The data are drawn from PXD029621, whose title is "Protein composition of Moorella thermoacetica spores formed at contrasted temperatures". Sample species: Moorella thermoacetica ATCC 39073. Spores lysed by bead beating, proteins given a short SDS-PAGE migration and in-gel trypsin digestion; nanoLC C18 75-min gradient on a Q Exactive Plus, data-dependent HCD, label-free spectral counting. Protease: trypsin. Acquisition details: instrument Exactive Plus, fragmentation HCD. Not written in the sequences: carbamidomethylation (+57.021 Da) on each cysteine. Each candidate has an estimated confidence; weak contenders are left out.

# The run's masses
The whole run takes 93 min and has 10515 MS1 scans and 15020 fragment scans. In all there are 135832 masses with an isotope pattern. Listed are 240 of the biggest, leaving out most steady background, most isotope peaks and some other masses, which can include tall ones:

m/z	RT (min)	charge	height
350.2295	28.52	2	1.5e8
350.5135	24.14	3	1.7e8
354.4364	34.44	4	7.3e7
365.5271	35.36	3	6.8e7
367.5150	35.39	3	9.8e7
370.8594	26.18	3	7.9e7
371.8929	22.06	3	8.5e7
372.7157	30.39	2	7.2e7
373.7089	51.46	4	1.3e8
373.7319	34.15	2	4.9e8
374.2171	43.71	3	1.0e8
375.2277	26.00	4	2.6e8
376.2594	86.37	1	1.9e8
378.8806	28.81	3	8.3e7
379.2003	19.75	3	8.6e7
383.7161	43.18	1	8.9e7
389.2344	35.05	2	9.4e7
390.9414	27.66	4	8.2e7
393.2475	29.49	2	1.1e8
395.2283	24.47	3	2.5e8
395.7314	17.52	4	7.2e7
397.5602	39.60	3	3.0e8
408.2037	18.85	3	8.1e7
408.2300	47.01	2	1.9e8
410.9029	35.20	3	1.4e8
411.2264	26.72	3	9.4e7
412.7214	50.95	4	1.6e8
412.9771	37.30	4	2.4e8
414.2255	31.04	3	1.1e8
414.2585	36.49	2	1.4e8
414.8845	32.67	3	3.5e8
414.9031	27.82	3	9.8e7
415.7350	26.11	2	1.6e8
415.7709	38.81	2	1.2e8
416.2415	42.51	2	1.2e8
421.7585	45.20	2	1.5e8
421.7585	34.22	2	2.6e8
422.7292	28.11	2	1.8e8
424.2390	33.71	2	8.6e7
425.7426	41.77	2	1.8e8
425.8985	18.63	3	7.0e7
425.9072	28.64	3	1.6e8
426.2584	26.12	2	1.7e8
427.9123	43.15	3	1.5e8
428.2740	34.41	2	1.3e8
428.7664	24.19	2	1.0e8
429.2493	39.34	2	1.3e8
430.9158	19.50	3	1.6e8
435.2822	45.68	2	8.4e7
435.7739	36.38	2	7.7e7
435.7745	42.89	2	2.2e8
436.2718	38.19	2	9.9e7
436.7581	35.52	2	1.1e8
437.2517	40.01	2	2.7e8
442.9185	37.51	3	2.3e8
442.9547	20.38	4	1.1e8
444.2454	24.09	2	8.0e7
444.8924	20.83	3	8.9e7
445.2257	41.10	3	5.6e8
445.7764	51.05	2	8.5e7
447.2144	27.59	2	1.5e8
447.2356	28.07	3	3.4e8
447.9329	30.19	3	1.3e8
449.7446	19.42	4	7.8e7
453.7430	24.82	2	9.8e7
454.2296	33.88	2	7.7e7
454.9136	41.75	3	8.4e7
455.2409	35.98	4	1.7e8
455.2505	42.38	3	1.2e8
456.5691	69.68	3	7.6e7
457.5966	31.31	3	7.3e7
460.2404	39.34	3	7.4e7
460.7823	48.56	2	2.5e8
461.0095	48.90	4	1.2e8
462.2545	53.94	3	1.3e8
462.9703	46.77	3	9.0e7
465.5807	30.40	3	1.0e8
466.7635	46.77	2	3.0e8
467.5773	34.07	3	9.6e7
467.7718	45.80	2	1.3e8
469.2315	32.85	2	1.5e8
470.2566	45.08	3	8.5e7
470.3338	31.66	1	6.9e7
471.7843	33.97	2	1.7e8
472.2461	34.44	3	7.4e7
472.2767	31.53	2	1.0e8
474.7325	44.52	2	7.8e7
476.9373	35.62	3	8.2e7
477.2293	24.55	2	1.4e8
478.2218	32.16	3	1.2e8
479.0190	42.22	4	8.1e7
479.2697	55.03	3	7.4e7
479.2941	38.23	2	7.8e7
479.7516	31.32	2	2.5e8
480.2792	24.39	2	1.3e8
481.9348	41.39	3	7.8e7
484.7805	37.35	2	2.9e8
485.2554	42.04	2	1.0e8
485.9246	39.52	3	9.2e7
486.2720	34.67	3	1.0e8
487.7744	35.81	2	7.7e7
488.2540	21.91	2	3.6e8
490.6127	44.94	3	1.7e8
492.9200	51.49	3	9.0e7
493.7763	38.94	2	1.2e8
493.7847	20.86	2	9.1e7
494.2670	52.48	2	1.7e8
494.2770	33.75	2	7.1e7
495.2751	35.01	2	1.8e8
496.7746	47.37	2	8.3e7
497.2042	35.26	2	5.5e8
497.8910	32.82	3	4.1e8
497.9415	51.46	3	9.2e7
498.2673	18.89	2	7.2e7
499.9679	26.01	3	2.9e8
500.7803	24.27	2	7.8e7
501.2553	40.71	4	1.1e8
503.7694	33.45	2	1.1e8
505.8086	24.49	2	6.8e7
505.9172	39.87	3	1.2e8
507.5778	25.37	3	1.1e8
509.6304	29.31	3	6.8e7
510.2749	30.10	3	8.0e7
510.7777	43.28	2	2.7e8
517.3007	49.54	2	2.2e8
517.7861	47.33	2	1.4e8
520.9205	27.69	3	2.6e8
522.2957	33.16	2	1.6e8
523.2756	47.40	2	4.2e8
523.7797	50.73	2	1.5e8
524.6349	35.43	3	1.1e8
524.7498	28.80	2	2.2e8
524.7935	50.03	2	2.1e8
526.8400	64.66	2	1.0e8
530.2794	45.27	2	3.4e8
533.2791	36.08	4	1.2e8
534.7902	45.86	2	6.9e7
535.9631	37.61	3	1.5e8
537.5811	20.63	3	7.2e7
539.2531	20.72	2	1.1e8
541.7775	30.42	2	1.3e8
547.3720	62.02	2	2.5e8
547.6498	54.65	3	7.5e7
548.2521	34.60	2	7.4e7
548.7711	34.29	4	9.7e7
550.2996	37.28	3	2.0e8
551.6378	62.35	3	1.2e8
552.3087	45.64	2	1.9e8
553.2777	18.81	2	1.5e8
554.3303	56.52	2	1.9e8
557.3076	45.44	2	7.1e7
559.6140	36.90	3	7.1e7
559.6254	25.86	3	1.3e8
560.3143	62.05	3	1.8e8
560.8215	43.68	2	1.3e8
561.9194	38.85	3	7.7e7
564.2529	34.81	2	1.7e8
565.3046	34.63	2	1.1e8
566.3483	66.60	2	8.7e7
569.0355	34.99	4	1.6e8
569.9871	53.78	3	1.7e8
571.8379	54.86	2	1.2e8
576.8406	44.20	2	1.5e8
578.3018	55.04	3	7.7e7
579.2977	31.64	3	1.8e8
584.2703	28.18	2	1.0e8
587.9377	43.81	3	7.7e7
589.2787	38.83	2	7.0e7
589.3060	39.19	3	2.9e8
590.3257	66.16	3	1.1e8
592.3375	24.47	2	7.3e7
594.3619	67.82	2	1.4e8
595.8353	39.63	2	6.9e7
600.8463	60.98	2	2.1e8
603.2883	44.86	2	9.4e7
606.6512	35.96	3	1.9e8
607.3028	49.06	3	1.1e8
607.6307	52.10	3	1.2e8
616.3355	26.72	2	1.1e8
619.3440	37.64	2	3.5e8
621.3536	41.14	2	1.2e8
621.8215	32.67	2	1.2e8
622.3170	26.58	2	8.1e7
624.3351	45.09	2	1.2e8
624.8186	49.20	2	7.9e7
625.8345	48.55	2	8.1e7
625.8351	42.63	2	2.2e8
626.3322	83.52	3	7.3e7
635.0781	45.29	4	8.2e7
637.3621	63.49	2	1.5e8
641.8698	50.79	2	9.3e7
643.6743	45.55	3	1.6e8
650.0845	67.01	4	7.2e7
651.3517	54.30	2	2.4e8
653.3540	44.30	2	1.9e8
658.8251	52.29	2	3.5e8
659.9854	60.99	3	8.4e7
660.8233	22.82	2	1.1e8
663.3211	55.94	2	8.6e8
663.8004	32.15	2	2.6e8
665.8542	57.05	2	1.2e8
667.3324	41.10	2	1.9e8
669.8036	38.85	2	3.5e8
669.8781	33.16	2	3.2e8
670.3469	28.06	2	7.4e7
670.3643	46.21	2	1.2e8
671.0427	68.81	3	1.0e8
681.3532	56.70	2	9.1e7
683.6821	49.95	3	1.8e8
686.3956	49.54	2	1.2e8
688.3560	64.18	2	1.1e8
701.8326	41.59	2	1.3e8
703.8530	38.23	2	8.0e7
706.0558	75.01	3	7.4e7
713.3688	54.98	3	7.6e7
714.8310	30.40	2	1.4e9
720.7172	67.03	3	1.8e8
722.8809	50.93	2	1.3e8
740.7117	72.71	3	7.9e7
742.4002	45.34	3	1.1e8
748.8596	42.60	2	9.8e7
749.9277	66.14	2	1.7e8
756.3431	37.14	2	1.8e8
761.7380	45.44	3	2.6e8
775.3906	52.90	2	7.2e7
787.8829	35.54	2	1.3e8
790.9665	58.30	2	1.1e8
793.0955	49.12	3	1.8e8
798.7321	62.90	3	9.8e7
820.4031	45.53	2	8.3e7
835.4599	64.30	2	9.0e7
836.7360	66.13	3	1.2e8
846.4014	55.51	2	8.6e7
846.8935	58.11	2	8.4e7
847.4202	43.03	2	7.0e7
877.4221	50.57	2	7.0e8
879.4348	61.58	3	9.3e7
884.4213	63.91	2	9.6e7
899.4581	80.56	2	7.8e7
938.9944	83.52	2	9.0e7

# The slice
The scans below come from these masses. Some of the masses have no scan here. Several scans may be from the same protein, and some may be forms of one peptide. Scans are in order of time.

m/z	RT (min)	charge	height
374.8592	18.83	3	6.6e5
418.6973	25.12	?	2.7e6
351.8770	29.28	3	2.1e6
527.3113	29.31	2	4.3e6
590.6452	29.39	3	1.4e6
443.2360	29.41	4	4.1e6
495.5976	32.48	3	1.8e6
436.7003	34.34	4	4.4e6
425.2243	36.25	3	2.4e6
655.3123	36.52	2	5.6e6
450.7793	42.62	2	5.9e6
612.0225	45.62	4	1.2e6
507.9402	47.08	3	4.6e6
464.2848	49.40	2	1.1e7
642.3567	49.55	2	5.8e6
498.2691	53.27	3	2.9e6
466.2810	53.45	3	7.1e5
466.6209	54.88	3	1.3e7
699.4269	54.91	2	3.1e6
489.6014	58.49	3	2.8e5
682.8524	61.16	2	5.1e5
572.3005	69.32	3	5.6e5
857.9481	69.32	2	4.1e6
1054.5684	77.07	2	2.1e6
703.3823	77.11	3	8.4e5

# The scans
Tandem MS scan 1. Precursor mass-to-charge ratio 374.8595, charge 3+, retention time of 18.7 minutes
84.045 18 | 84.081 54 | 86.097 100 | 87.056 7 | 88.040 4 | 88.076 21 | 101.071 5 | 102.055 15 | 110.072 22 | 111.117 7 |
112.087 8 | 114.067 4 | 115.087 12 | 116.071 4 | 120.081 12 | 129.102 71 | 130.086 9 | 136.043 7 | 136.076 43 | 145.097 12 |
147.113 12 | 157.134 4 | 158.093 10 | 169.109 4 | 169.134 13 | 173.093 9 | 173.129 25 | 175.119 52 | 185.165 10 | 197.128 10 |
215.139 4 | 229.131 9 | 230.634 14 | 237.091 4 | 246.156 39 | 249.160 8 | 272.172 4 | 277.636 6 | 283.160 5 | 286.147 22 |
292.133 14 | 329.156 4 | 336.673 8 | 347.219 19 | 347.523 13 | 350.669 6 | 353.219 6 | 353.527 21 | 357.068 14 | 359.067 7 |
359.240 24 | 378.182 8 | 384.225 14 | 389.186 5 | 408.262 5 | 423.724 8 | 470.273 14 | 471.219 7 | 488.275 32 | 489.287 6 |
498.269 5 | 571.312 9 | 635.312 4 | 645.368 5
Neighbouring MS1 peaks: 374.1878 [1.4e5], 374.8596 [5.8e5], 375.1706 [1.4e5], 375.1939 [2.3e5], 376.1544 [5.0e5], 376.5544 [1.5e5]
Leading candidate: unassigned

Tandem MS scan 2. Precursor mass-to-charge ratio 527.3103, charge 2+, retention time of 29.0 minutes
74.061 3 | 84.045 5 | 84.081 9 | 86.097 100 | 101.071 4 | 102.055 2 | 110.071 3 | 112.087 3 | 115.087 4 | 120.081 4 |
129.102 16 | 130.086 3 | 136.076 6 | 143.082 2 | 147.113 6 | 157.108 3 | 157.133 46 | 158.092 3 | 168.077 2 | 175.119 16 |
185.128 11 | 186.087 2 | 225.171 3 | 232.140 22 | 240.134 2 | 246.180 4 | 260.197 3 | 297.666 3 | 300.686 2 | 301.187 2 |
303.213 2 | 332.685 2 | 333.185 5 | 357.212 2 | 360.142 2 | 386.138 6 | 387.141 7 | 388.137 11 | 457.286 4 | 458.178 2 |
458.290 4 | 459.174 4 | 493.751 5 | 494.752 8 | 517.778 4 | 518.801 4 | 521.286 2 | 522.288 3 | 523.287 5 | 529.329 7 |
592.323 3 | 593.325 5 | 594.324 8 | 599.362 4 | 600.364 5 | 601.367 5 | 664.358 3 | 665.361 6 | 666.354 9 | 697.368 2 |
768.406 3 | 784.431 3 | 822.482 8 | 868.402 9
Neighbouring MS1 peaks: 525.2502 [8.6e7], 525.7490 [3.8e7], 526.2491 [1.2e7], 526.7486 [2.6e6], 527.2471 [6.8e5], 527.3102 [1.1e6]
Leading candidate: RLPVIQDGR
Assignment confidence: low
Next best: RLPVLQDGR (low)
These differ only by I and L, which have the same mass.
Peaks accounted for (best match): imm. Q-NH3 (84.045), imm. L/I (86.097), imm. Q (101.071), imm. R-NH3 (112.087), y1-H2O (157.108), y1-NH3 (158.092), y1 (175.119), y2 (232.140), precursor-NH3²⁺ (518.801), y7 (784.431), b7 (822.482)

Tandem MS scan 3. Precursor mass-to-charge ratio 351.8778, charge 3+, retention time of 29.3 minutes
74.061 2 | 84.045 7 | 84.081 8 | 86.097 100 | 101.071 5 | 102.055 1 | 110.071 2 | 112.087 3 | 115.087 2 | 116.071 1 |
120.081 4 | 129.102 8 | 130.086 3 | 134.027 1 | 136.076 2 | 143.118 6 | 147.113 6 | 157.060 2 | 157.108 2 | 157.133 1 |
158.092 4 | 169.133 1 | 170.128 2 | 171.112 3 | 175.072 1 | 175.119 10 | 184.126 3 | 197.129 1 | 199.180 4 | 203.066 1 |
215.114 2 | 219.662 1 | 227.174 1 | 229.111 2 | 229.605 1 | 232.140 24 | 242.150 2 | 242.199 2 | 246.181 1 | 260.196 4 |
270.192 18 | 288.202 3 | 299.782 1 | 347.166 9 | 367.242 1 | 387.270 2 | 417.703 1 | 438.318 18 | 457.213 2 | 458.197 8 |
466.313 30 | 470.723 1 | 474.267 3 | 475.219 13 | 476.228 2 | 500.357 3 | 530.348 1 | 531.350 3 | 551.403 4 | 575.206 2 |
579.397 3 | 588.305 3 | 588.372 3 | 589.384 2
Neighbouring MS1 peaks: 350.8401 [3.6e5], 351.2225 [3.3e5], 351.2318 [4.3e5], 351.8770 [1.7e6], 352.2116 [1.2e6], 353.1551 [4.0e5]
Leading candidate: RLPVIQDGR
Assignment confidence: low
Next best: RLPVLQDGR (low)
These differ only by I and L, which have the same mass.
Peaks accounted for (best match): imm. Q-NH3 (84.045), imm. L/I (86.097), imm. Q (101.071), imm. R-NH3 (112.087), y1-H2O (157.108), y1-NH3 (158.092), internal PV-CO (169.133), y1 (175.119), b3²⁺ (184.126), internal PV (197.129), y2-NH3 (215.114), y4-H2O²⁺ (229.111), y4-NH3²⁺ (229.605), y2 (232.140), internal IQ (242.150), a2 (242.199), b2 (270.192), y3 (347.166), b3 (367.242), a4 (438.318), y4-H2O (457.213), y4-NH3 (458.197), b4 (466.313), a5 (551.403), b5 (579.397), y5 (588.305)

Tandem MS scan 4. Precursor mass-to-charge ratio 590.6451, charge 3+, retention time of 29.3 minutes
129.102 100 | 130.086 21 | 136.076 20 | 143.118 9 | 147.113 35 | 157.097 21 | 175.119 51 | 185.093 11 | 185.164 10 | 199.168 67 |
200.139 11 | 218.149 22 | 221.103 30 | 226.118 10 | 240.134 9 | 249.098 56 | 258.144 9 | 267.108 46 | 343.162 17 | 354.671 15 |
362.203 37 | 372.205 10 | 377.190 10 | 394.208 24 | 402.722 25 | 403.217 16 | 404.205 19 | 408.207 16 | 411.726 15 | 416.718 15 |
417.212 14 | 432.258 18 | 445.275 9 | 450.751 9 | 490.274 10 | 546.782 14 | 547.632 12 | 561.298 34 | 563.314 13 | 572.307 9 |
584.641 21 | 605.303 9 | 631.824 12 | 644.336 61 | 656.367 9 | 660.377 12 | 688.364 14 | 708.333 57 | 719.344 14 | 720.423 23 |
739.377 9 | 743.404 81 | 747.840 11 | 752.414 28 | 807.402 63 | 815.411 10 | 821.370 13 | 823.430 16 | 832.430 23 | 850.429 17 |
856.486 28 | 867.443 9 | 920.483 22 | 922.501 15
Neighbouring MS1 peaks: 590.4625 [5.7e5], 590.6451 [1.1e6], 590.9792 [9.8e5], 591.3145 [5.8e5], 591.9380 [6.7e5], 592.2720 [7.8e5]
Leading candidate: EHKIDNLLVM(ox)EKER
Assignment confidence: very high
Peaks accounted for: y1 (175.119), internal EK-H2O (240.134), b2-H2O (249.098), internal EK (258.144), b2 (267.108), internal IDN (343.162), y5²⁺ (354.671), y6-CH4SO²⁺ (372.205), b3-H2O (377.190), y6²⁺ (404.205), b7-H2O²⁺ (416.718), b7-NH3²⁺ (417.212), y3 (432.258), b4-H2O (490.274), y13³⁺ (547.632), y4 (561.298), precursor-H2O³⁺ (584.641), b5-H2O (605.303), y10²⁺ (631.824), y5-CH4SO (644.336), y11-CH4SO²⁺ (656.367), y11²⁺ (688.364), y5 (708.333), b6-H2O (719.344), y12-H2O²⁺ (743.404), y12²⁺ (752.414), y6 (807.402), b7-H2O (832.430), y7-CH4SO (856.486), y7 (920.483)

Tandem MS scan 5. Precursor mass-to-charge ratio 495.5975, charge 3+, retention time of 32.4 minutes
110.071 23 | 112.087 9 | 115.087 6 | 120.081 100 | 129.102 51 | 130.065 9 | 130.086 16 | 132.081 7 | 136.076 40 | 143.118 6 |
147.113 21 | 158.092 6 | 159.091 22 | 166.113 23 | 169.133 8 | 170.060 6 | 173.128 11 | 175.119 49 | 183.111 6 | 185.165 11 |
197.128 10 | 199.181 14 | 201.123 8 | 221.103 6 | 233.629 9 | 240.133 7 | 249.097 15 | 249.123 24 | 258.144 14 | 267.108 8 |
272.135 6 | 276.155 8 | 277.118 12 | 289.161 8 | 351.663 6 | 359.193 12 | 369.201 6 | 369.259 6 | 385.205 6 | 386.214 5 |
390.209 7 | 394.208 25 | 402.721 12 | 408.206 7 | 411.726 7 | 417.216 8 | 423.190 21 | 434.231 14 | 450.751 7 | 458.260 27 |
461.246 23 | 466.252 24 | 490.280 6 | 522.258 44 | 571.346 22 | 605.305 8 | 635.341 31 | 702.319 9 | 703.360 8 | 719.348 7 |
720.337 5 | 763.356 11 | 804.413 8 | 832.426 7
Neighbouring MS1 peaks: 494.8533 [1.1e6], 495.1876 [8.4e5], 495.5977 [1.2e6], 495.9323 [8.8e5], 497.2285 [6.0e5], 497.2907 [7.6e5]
Against scan 4, the neutral mass is about 285.14 Da lighter. The peaks in common include that scan's b2. Moved by the same mass: scan 4's y3 to 147.113 (y1 here), y4 to 276.155 (y2 here), y5 to 423.190 (y3 here), y6 to 522.258 (y4 here), y7 to 635.341 (y5 here).
Leading candidate: EHKIDNLLVM(ox)EK
Assignment confidence: very high
Peaks accounted for: imm. H (110.071), y1-H2O (129.102), y1-NH3 (130.086), y1 (147.113), b2-H2O (249.097), y2-H2O (258.144), b2 (267.108), y2 (276.155), y3-CH4SO (359.193), y3 (423.190), y4-CH4SO (458.260), b4-H2O (490.280), y4 (522.258), y5-CH4SO (571.346), b5-H2O (605.305), y5 (635.341), b6-H2O (719.348), b7-H2O (832.426)

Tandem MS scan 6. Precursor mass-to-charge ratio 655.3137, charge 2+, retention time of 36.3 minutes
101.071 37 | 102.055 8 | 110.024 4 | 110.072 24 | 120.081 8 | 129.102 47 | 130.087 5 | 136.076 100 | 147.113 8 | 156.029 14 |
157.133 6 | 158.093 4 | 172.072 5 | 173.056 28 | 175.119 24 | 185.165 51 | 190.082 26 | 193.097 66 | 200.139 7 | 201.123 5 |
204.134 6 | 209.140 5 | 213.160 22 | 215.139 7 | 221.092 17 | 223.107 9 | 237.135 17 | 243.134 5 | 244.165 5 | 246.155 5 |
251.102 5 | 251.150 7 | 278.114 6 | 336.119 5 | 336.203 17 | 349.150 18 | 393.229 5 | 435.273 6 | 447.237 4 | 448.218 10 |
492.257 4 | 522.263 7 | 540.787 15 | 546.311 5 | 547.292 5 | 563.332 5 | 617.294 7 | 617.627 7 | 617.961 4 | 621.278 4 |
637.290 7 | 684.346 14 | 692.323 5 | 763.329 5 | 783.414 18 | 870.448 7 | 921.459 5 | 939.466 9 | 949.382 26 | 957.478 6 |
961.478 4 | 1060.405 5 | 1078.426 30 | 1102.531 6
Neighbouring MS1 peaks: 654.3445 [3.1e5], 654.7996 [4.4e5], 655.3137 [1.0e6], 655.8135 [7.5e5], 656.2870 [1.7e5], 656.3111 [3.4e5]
Leading candidate: GYQVVHVSSYNG
Assignment confidence: very high
Peaks accounted for: imm. Q (101.071), imm. H (110.072), imm. Y (136.076), y2-H2O (172.072), y2-NH3 (173.056), y2 (190.082), a2 (193.097), internal VH-CO (209.140), b2 (221.092), internal SY-CO (223.107), internal VH (237.135), internal SY (251.102), internal YN (278.114), y3-NH3 (336.119), internal VVH (336.203), b3 (349.150), internal VVHV (435.273), b4 (448.218), b5 (547.292), b6 (684.346), y7 (763.329), b7 (783.414), b8 (870.448), b9-H2O (939.466), b9 (957.478), y9 (961.478), b10-H2O (1102.531)

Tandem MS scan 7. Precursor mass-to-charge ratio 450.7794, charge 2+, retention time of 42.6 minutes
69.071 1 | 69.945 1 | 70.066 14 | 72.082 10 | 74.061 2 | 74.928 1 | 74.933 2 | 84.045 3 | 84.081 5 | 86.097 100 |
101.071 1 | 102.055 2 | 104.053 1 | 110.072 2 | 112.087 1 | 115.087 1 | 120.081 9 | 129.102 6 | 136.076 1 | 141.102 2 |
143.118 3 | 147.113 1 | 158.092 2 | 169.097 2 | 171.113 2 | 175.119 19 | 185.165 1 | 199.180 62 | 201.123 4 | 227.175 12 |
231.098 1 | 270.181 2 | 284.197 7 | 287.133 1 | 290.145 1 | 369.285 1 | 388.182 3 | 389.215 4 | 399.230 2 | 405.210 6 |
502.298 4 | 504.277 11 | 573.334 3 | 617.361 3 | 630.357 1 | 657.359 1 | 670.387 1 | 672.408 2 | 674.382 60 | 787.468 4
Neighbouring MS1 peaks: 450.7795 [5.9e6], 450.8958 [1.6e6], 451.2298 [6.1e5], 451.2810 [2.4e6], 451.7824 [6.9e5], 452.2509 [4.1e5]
Leading candidate: LIGLVTER
Assignment confidence: very high
Peaks accounted for: imm. V (72.082), imm. T (74.061), imm. E-H2O (84.045), imm. L/I (86.097), imm. E (102.055), imm. R-NH3 (112.087), internal IG-CO (143.118), y1-NH3 (158.092), internal IG (171.113), y1 (175.119), a2 (199.180), internal VT (201.123), b2 (227.175), internal TE (231.098), internal GLV (270.181), b3 (284.197), y2-NH3 (287.133), y3-NH3 (388.182), y3 (405.210), y4 (504.277), y5 (617.361), y6-NH3 (657.359), y6 (674.382), y7 (787.468)
Likely also present: M(ox)KEEFPAIVDR, charge 3, m/z 450.90; its peaks: y2 (290.145), y3 (389.215), y4 (502.298), y5 (573.334), y6 (670.387)

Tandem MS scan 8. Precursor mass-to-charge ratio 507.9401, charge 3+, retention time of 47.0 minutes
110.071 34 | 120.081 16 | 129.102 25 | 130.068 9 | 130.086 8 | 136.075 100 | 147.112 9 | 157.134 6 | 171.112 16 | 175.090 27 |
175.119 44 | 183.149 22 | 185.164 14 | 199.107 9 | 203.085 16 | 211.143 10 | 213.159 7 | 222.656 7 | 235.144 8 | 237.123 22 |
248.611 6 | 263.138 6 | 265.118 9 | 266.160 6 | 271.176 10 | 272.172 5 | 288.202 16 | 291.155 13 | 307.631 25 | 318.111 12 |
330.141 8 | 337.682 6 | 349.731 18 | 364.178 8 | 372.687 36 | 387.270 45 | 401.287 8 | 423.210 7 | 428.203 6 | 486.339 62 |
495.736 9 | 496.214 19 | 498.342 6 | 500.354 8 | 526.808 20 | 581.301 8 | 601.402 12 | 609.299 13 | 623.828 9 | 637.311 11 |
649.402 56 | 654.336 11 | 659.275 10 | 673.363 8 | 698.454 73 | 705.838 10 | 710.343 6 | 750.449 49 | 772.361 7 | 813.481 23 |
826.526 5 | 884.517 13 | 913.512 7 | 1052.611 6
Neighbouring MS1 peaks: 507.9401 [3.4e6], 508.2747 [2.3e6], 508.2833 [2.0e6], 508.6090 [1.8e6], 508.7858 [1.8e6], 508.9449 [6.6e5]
Leading candidate: HKDDIYTYVVLR
Assignment confidence: very high
Peaks accounted for: imm. H (110.071), imm. Y (136.075), y1 (175.119), internal VL-CO (185.164), internal VL (213.159), internal YV-CO (235.144), internal YT-CO (237.123), b4²⁺ (248.611), internal YV (263.138), internal YT (265.118), b2 (266.160), y2-NH3 (271.176), y2 (288.202), y3 (387.270), b7-H2O²⁺ (428.203), y4 (486.339), b4 (496.214), a5 (581.301), b5 (609.299), y5 (649.402), y6 (750.449), b6 (772.361), y7 (913.512)
Likely also present: MADPTVILR, charge 2, m/z 508.29; its peaks: b2 (203.085), b3 (318.111), y3 (401.287), y4 (500.354), y5 (601.402), y6 (698.454), y7 (813.481), y8 (884.517)

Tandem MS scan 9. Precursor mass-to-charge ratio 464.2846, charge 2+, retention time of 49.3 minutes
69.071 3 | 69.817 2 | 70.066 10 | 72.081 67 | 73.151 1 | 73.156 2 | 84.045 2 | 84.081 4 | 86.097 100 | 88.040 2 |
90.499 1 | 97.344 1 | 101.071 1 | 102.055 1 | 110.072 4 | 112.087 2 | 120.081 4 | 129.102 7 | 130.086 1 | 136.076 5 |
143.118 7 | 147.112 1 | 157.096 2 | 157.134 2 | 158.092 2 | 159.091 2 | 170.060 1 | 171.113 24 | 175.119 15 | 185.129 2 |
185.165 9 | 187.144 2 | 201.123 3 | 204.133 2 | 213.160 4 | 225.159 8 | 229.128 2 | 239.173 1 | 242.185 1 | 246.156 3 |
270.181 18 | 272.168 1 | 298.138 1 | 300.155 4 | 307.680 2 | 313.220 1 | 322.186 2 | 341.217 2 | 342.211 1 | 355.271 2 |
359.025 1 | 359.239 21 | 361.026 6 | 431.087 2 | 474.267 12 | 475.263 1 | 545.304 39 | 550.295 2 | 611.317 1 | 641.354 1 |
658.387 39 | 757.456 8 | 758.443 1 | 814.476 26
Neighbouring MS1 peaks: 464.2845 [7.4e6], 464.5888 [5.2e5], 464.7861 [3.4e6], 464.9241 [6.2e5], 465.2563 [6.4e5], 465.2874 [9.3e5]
Leading candidate: IGVLADIAR
Assignment confidence: very high
Peaks accounted for: imm. V (72.081), imm. L/I (86.097), imm. D (88.040), imm. R-NH3 (112.087), internal GV-CO (129.102), a2 (143.118), internal GV (157.096), internal LA-CO (157.134), y1-NH3 (158.092), b2 (171.113), y1 (175.119), internal LA (185.129), internal VL-CO (185.165), internal VL (213.160), y2-NH3 (229.128), a3 (242.185), y2 (246.156), b3 (270.181), internal LAD (300.155), internal GVLA (341.217), y3-NH3 (342.211), y3 (359.239), y4 (474.267), y5 (545.304), y6 (658.387), y7 (757.456), y8 (814.476)

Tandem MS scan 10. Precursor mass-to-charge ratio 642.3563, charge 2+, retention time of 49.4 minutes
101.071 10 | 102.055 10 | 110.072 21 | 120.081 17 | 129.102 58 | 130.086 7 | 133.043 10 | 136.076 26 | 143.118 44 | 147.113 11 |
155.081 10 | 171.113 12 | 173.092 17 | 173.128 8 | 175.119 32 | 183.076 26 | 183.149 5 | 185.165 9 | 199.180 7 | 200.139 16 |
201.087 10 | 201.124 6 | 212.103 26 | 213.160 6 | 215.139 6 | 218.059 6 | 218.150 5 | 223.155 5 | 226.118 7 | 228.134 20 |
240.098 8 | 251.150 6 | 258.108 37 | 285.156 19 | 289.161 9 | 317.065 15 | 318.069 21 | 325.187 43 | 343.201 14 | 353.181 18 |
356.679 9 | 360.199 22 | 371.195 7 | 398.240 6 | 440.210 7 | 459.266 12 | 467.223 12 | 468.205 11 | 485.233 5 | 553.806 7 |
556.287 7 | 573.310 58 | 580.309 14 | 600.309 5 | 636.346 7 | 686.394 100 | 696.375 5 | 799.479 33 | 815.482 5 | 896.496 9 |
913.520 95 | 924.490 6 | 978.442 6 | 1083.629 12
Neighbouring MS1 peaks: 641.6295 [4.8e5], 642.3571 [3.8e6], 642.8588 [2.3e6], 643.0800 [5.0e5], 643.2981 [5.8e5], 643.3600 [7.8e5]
Leading candidate: EAGINIINVANR
Assignment confidence: very high
Peaks accounted for: a1 (102.055), internal GI-CO (143.118), internal GI (171.113), a2 (173.092), y1 (175.119), b2-H2O (183.076), internal IN-CO (200.139), b2 (201.087), internal IN (228.134), b3-H2O (240.098), b3 (258.108), internal GIN (285.156), y2 (289.161), b4-H2O (353.181), y3 (360.199), b4 (371.195), internal GINI (398.240), y4 (459.266), b5-H2O (467.223), b5-NH3 (468.205), b5 (485.233), y5-NH3 (556.287), y5 (573.310), b6-H2O (580.309), y6 (686.394), y7 (799.479), y8-NH3 (896.496), y8 (913.520), y10 (1083.629)

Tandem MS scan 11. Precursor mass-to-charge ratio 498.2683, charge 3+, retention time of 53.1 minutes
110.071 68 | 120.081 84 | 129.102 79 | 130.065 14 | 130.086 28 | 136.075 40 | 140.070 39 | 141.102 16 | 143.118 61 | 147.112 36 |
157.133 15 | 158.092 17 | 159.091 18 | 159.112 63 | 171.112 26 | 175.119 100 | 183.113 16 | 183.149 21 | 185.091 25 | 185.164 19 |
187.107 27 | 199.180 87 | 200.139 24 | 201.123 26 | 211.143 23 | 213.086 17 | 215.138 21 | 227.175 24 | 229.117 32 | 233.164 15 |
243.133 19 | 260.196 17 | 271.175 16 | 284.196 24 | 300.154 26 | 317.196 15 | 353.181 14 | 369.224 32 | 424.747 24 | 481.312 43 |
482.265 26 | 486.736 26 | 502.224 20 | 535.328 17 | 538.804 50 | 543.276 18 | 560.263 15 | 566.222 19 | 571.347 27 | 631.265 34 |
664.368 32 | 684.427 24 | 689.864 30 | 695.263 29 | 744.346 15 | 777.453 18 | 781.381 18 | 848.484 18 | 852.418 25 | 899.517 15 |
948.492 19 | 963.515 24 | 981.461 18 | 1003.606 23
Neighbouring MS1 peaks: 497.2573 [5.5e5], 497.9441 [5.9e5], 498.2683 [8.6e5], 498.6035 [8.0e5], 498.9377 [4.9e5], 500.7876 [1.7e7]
Leading candidate: ETSVLDALELM(ox)KK
Assignment confidence: very high
Peaks accounted for: y1-H2O (129.102), y1-NH3 (130.086), y1 (147.112), b2-H2O (213.086), y7²⁺ (424.747), y8²⁺ (482.265), y4 (535.328), y9²⁺ (538.804), y5 (664.368), y6 (777.453), y7 (848.484), y8-CH4SO (899.517), y8 (963.515)

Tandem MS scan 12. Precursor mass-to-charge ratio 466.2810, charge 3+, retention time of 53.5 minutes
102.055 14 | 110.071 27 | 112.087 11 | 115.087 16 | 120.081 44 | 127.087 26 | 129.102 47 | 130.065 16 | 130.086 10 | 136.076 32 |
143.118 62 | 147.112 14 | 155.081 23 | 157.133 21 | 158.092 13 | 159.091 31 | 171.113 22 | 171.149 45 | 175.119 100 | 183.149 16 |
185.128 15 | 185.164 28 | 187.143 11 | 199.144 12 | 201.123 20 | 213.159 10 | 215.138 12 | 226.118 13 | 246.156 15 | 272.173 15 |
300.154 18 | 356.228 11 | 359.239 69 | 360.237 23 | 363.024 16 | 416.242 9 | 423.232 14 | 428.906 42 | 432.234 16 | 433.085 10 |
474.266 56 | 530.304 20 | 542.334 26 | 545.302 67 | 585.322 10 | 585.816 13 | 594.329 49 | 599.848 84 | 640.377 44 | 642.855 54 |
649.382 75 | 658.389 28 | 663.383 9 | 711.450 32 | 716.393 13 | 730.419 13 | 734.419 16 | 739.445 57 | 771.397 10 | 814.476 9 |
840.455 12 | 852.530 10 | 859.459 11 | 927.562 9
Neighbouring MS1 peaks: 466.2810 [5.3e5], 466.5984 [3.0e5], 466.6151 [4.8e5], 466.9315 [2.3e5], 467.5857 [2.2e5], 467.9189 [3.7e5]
Relative to scan 9, this peptide measures about 469.27 Da heavier. The peaks in common include that scan's y1, y2, y3, y4, y5, y6 and y8. Shifted by that mass: that scan's b2 to 640.377 (b6 here), b3 to 739.445 (b7 here).
Leading candidate: VVDRIGVLADIAR
Assignment confidence: very high
Peaks accounted for: imm. R-NH3 (112.087), internal IG-CO (143.118), internal LA-CO (157.133), y1-NH3 (158.092), internal IG (171.113), a2 (171.149), y1 (175.119), internal LA (185.128), internal VL-CO (185.164), b2 (199.144), internal VL (213.159), y2 (246.156), internal LAD (300.154), y3 (359.239), y4 (474.266), y10²⁺ (542.334), y5 (545.302), y11²⁺ (599.848), b6 (640.377), y12²⁺ (649.382), y6 (658.389), a7 (711.450), b7 (739.445), y8 (814.476), b8 (852.530), y9 (927.562)
Likely also present: GPATIVEAIADGRK, charge 3, m/z 466.60; its peaks: y1 (147.112), b2 (155.081), b3 (226.118), y3 (360.237), y7 (730.419), y8 (859.459)

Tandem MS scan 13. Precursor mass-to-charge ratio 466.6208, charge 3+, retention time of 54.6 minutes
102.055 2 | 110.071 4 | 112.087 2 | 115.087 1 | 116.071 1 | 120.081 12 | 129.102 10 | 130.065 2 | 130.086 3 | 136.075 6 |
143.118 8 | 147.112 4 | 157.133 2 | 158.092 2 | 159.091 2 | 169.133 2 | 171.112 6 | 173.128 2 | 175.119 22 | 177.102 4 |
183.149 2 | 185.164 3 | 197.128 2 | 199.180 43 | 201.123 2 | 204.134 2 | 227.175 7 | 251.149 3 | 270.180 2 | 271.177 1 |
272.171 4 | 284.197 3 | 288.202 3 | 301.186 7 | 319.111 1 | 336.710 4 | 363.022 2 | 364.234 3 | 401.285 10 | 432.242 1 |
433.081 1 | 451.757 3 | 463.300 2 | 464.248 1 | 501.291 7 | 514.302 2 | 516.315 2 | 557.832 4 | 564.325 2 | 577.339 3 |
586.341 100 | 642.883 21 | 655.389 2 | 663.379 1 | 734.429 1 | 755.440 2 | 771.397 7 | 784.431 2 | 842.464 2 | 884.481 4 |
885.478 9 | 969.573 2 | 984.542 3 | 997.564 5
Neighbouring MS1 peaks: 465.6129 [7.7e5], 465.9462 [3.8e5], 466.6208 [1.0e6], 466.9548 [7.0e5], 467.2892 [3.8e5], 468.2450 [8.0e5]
Compared with scan 7, this peptide measures about 497.30 Da heavier. The peaks in common include scan 7's b2, b3 and y1.
Leading candidate: LIGLVTERDILR
Assignment confidence: very high
Peaks accounted for: imm. E (102.055), imm. R-NH3 (112.087), internal IG-CO (143.118), y1-NH3 (158.092), internal IG (171.112), internal VT-CO (173.128), y1 (175.119), a2 (199.180), internal VT (201.123), b2 (227.175), internal GLV (270.180), y2-NH3 (271.177), b3 (284.197), y2 (288.202), y5²⁺ (336.710), y3 (401.285), y7²⁺ (451.757), y8²⁺ (501.291), y4 (516.315), y9²⁺ (557.832), y10-H2O²⁺ (577.339), y10²⁺ (586.341), y11²⁺ (642.883), y5-NH3 (655.389), y6-NH3 (784.431), y7-NH3 (885.478), a9 (969.573), y8-NH3 (984.542), b9 (997.564)
Likely also present: LHLVPSGILYPGK, charge 3, m/z 465.28; its peaks: y1 (147.112), y2 (204.134), b2 (251.149), y3 (301.186), b3 (364.234), b4 (463.300), y4 (464.248)

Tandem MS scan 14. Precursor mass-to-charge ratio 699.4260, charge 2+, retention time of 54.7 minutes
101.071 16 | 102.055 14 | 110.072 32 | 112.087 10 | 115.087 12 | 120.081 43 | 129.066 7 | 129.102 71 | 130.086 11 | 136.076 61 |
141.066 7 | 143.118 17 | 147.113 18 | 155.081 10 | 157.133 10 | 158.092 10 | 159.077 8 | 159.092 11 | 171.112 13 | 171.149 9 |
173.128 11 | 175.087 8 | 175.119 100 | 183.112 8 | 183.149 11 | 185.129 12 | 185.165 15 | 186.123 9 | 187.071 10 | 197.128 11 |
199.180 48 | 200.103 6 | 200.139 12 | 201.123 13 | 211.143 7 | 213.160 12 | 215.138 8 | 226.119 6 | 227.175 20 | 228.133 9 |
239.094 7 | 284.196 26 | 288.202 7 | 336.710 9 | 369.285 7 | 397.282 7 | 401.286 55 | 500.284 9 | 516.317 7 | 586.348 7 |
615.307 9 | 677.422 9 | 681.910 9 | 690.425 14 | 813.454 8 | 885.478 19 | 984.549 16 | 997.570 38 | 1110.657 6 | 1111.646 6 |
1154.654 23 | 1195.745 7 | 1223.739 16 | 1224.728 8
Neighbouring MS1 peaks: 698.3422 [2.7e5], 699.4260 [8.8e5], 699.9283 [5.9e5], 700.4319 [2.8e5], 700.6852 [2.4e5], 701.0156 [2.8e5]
The same neutral mass as scan 13, at another charge and at about the same time. Shared peaks include that scan's b2, b3, b9, y1, y2, y3, y4 and y10²⁺.
Leading candidate: LIGLVTERDILR
Assignment confidence: very high
Peaks accounted for: imm. E (102.055), imm. R-NH3 (112.087), y1-NH3 (158.092), y1 (175.119), a2 (199.180), b2 (227.175), b3 (284.196), y2 (288.202), a4 (369.285), b4 (397.282), y3 (401.286), y4 (516.317), y10²⁺ (586.348), precursor-H2O²⁺ (690.425), y7-NH3 (885.478), y8-NH3 (984.549), b9 (997.570), b10 (1110.657), y10-NH3 (1154.654), a11 (1195.745), b11 (1223.739)

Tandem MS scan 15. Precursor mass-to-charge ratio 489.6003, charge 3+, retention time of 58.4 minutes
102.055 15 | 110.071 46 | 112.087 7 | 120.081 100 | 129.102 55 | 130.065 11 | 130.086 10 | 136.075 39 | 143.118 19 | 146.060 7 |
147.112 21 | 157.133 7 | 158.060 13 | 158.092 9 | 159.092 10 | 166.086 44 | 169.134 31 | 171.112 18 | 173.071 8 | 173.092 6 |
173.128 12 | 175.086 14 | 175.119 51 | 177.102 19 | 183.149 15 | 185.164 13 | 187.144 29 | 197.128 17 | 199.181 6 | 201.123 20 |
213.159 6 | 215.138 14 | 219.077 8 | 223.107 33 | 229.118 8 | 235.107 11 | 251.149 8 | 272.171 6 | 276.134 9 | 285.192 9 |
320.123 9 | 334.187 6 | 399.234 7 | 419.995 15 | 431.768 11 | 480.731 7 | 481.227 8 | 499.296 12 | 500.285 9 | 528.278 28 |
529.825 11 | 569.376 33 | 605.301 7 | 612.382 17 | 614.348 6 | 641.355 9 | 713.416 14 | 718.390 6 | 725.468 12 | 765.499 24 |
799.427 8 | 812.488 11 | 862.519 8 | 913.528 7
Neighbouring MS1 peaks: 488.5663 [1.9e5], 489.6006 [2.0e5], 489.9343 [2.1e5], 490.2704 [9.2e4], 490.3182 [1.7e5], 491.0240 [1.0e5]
Leading candidate: unknown

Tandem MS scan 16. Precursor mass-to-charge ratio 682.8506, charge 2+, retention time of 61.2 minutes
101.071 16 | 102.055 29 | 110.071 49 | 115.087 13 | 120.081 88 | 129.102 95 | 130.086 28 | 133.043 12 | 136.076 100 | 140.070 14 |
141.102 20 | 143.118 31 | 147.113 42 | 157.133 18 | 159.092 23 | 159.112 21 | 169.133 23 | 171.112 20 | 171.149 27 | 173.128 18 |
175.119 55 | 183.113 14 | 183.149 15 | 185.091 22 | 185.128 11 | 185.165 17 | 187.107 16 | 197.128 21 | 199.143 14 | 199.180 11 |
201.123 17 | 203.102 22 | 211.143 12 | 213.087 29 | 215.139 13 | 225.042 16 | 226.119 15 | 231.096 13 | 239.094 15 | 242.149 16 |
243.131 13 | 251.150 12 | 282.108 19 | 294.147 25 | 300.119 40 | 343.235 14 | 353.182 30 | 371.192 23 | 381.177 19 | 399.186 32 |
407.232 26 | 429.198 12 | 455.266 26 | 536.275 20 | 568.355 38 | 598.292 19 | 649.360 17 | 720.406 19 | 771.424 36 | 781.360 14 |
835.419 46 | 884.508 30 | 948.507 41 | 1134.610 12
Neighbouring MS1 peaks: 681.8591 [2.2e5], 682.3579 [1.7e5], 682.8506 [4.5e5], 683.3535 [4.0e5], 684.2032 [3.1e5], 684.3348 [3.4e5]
Compared with scan 11, this peptide measures about 128.10 Da lighter. The peaks in common include scan 11's y1. Shifted by that mass: that scan's y4 to 407.232 (y3 here), y5 to 536.275 (y4 here), y6 to 649.360 (y5 here), y8 to 835.419 (y7 here).
Leading candidate: ETSVLDALELM(ox)K
Assignment confidence: very high
Peaks accounted for: a1 (102.055), y1-H2O (129.102), y1-NH3 (130.086), y1 (147.113), a2 (203.102), b2-H2O (213.087), b2 (231.096), y2 (294.147), b3-H2O (300.119), y3-CH4SO (343.235), b4-H2O (399.186), y3 (407.232), internal DALE (429.198), y4 (536.275), y5 (649.360), y6 (720.406), y7-CH4SO (771.424), y7 (835.419), y8-CH4SO (884.508), y8 (948.507), y10 (1134.610)

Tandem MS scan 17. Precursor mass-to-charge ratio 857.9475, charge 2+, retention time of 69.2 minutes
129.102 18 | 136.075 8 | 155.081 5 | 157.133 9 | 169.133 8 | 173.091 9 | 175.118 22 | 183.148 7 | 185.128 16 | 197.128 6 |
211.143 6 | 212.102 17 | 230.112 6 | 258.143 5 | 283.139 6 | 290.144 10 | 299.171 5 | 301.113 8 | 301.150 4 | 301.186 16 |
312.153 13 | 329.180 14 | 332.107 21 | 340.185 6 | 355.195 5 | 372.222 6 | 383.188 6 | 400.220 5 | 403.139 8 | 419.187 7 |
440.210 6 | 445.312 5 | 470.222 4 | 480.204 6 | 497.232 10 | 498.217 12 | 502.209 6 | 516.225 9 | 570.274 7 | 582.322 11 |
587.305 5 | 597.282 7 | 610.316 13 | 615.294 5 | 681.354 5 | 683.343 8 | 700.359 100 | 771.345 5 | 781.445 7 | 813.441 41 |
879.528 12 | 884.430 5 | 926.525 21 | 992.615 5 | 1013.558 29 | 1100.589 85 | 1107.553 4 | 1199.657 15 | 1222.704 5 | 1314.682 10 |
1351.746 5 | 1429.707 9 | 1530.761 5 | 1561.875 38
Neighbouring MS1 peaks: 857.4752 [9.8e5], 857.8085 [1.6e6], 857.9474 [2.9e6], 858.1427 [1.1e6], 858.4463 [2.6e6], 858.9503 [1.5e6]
Leading candidate: LATDDVSSLLPALEDR
Assignment confidence: very high
Peaks accounted for: a2 (157.133), y1 (175.118), internal LP-CO (183.148), b2 (185.128), internal LP (211.143), y2 (290.144), internal TDD (332.107), b4-H2O (383.188), y3 (419.187), b5-H2O (498.217), b5 (516.225), a6 (587.305), b6-H2O (597.282), b6 (615.294), y6 (700.359), b8-H2O (771.345), y7 (813.441), b9-H2O (884.430), y8 (926.525), y9 (1013.558), y10 (1100.589), y11 (1199.657), y12 (1314.682), y13 (1429.707), y14 (1530.761)
Likely also present: ATGVAPVDQGIPIETEIGTLYGIKK, charge 3, m/z 857.47; its peaks: b2 (173.091), b3 (230.112), b4 (329.180), b5 (400.220), y4 (445.312), y8 (879.528), y9 (992.615), y11 (1222.704), y12 (1351.746), y14 (1561.875)

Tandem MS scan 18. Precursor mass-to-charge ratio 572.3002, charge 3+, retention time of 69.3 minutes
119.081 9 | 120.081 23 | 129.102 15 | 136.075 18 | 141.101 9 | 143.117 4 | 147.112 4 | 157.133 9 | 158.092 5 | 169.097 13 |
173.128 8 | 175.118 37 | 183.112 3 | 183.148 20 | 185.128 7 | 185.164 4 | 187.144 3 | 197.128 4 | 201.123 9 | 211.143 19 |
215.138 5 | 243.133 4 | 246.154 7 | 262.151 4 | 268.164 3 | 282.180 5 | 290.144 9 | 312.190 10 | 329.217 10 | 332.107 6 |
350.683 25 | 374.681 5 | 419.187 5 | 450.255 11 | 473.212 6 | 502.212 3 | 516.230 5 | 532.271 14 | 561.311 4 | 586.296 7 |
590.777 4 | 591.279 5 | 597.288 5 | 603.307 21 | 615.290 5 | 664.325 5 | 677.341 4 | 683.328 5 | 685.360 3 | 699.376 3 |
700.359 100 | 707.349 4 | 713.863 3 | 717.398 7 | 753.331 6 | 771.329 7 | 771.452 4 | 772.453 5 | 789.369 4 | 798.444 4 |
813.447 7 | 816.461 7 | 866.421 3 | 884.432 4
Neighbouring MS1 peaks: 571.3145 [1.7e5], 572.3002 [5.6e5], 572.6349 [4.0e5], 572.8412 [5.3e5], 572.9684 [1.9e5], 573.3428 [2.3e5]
Same neutral mass as scan 17, in a different charge state and at about the same time. Shared peaks include that scan's b2, b5, b6, y1, y2, y3, y6 and y7.
Leading candidate: LATDDVSSLLPALEDR
Assignment confidence: very high
Peaks accounted for: internal PA-CO (141.101), a2 (157.133), y1-NH3 (158.092), internal PA (169.097), internal SL-CO (173.128), y1 (175.118), internal SL-H2O (183.112), internal LP-CO (183.148), b2 (185.128), internal SL (201.123), internal LP (211.143), internal LE-CO (215.138), internal LE (243.133), b3-H2O (268.164), internal LPA (282.180), y2 (290.144), internal TDD (332.107), y6²⁺ (350.683), y3 (419.187), b5 (516.230), y4 (532.271), b6-H2O (597.288), y5 (603.307), b6 (615.290), y6-NH3 (683.328), y6 (700.359), y7 (813.447), b9-H2O (884.432)

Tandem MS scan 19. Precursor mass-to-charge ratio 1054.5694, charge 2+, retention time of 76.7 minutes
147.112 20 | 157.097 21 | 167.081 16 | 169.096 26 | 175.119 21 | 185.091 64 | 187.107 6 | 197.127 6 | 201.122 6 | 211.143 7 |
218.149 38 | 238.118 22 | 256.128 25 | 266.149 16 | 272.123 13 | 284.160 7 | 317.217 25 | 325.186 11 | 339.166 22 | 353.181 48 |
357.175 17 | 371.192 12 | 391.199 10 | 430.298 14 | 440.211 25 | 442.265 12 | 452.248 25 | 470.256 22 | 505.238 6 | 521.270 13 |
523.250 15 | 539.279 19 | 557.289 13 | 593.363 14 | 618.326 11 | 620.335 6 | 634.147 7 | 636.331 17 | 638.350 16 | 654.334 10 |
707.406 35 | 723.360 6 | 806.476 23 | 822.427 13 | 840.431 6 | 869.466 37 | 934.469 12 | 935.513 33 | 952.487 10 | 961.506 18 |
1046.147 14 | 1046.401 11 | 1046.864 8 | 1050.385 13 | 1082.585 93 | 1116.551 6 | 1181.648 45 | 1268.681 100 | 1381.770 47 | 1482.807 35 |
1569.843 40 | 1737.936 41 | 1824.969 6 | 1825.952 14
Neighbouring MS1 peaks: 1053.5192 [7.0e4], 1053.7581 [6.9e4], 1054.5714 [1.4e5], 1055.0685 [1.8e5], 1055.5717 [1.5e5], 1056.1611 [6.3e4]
Leading candidate: VSPSPASTLSVFEVNYLVAK
Assignment confidence: very high
Peaks accounted for: y1 (147.112), internal SP-CO (157.097), internal SP-H2O (167.081), b2-H2O (169.096), internal SP (185.091), b2 (187.107), y2-NH3 (201.122), y2 (218.149), internal SPA-H2O (238.118), internal SPA (256.128), b3-H2O (266.149), internal SPS (272.123), b3 (284.160), y3 (317.217), b4-H2O (353.181), internal PAST (357.175), b4 (371.192), internal NYL (391.199), y4 (430.298), internal PSPAS (440.211), internal PASTL (470.256), b6-H2O (521.270), b6 (539.279), internal PASTLS (557.289), y5 (593.363), y6 (707.406), y7 (806.476), b9-H2O (822.427), b9 (840.431), y16²⁺ (869.466), y8 (935.513), y18²⁺ (961.506), y9 (1082.585), y10 (1181.648), y11 (1268.681), y12 (1381.770), y13 (1482.807), y14 (1569.843), y16 (1737.936), y17 (1824.969)

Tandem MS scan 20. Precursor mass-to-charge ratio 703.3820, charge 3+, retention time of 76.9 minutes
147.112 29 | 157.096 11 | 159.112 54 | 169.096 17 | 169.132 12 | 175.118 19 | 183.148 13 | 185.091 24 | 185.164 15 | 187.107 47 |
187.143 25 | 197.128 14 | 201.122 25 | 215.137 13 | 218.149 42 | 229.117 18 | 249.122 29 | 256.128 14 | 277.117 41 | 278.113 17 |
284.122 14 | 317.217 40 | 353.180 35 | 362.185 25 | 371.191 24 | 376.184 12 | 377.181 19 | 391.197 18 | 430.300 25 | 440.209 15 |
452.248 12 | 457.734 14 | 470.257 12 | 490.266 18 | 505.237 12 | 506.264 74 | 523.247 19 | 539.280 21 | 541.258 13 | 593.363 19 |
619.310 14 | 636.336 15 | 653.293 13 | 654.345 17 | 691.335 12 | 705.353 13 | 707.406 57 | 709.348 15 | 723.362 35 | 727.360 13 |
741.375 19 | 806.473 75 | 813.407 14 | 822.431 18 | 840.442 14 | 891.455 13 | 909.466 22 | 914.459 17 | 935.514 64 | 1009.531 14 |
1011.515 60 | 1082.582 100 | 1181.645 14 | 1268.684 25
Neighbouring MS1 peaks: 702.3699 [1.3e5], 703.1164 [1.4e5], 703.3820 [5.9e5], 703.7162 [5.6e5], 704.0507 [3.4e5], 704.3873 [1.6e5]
Same neutral mass as scan 19, in a different charge state and at about the same time. The peaks in common include scan 19's y4, y5, y6, y7, y8, y9, y10 and y11.
Leading candidate: VSPSPASTLSVFEVNYLVAK
Assignment confidence: very high
Peaks accounted for: y1 (147.112), internal SP-CO (157.096), y3²⁺ (159.112), b2-H2O (169.096), internal SP (185.091), b2 (187.107), internal TL-CO (187.143), internal TL-H2O (197.128), y2-NH3 (201.122), internal TL (215.137), y2 (218.149), internal EV (229.117), internal FE-CO (249.122), internal SPA (256.128), internal FE (277.117), internal NY (278.113), y3 (317.217), b4-H2O (353.180), b4 (371.191), internal VFE (376.184), internal VNY (377.181), internal NYL (391.197), y4 (430.300), internal PSPAS (440.209), internal PASTL (470.257), internal VNYL (490.266), b6 (539.280), internal PSPAST (541.258), y5 (593.363), y6 (707.406), b8-H2O (709.348), b8 (727.360), y7 (806.473), b9-H2O (822.431), b9 (840.442), b10-H2O (909.466), y8 (935.514), y9 (1082.582), y10 (1181.645), y11 (1268.684)

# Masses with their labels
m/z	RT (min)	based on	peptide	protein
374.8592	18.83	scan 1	no label	-
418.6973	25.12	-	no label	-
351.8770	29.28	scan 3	RLPVIQDGR (I or L uncertain)	Putative signal transduction protein with CBS domains (Q2RJD9)
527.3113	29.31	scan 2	RLPVIQDGR (I or L uncertain)	Putative signal transduction protein with CBS domains (Q2RJD9)
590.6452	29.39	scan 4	EHKIDNLLVM(ox)EKER	Putative signal transduction protein with CBS domains (Q2RJD9)
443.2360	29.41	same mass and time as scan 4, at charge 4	EHKIDNLLVM(ox)EKER	Putative signal transduction protein with CBS domains (Q2RJD9)
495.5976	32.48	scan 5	EHKIDNLLVM(ox)EK	Putative signal transduction protein with CBS domains (Q2RJD9)
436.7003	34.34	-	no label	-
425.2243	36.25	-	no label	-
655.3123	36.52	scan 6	GYQVVHVSSYNG	Putative signal transduction protein with CBS domains (Q2RJD9)
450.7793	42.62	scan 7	LIGLVTER	Putative signal transduction protein with CBS domains (Q2RJD9)
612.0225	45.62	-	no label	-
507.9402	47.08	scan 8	HKDDIYTYVVLR	Putative signal transduction protein with CBS domains (Q2RJD9)
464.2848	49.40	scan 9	IGVLADIAR	Putative signal transduction protein with CBS domains (Q2RJD9)
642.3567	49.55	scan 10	EAGINIINVANR	Putative signal transduction protein with CBS domains (Q2RJD9)
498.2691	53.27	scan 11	ETSVLDALELM(ox)KK	Putative signal transduction protein with CBS domains (Q2RJD9)
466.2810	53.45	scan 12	VVDRIGVLADIAR	Putative signal transduction protein with CBS domains (Q2RJD9)
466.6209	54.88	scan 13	LIGLVTERDILR	Putative signal transduction protein with CBS domains (Q2RJD9)
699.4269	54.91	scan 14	LIGLVTERDILR	Putative signal transduction protein with CBS domains (Q2RJD9)
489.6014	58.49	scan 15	no label	-
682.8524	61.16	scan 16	ETSVLDALELM(ox)K	Putative signal transduction protein with CBS domains (Q2RJD9)
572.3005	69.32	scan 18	LATDDVSSLLPALEDR	Putative signal transduction protein with CBS domains (Q2RJD9)
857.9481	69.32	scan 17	LATDDVSSLLPALEDR	Putative signal transduction protein with CBS domains (Q2RJD9)
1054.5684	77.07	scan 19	VSPSPASTLSVFEVNYLVAK	Putative signal transduction protein with CBS domains (Q2RJD9)
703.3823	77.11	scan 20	VSPSPASTLSVFEVNYLVAK	Putative signal transduction protein with CBS domains (Q2RJD9)

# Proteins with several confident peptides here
- Scans 2, 3, 4, 5, 6, 7, 8, 9, 10, 11, 12, 13, 14, 16, 17, 18, 19 and 20: 14 peptides of Putative signal transduction protein with CBS domains (Moth_1136, Q2RJD9). These scans cover residues 17-29, 34-74, 103-116, 147-159 and 163-214 of its 214 residues.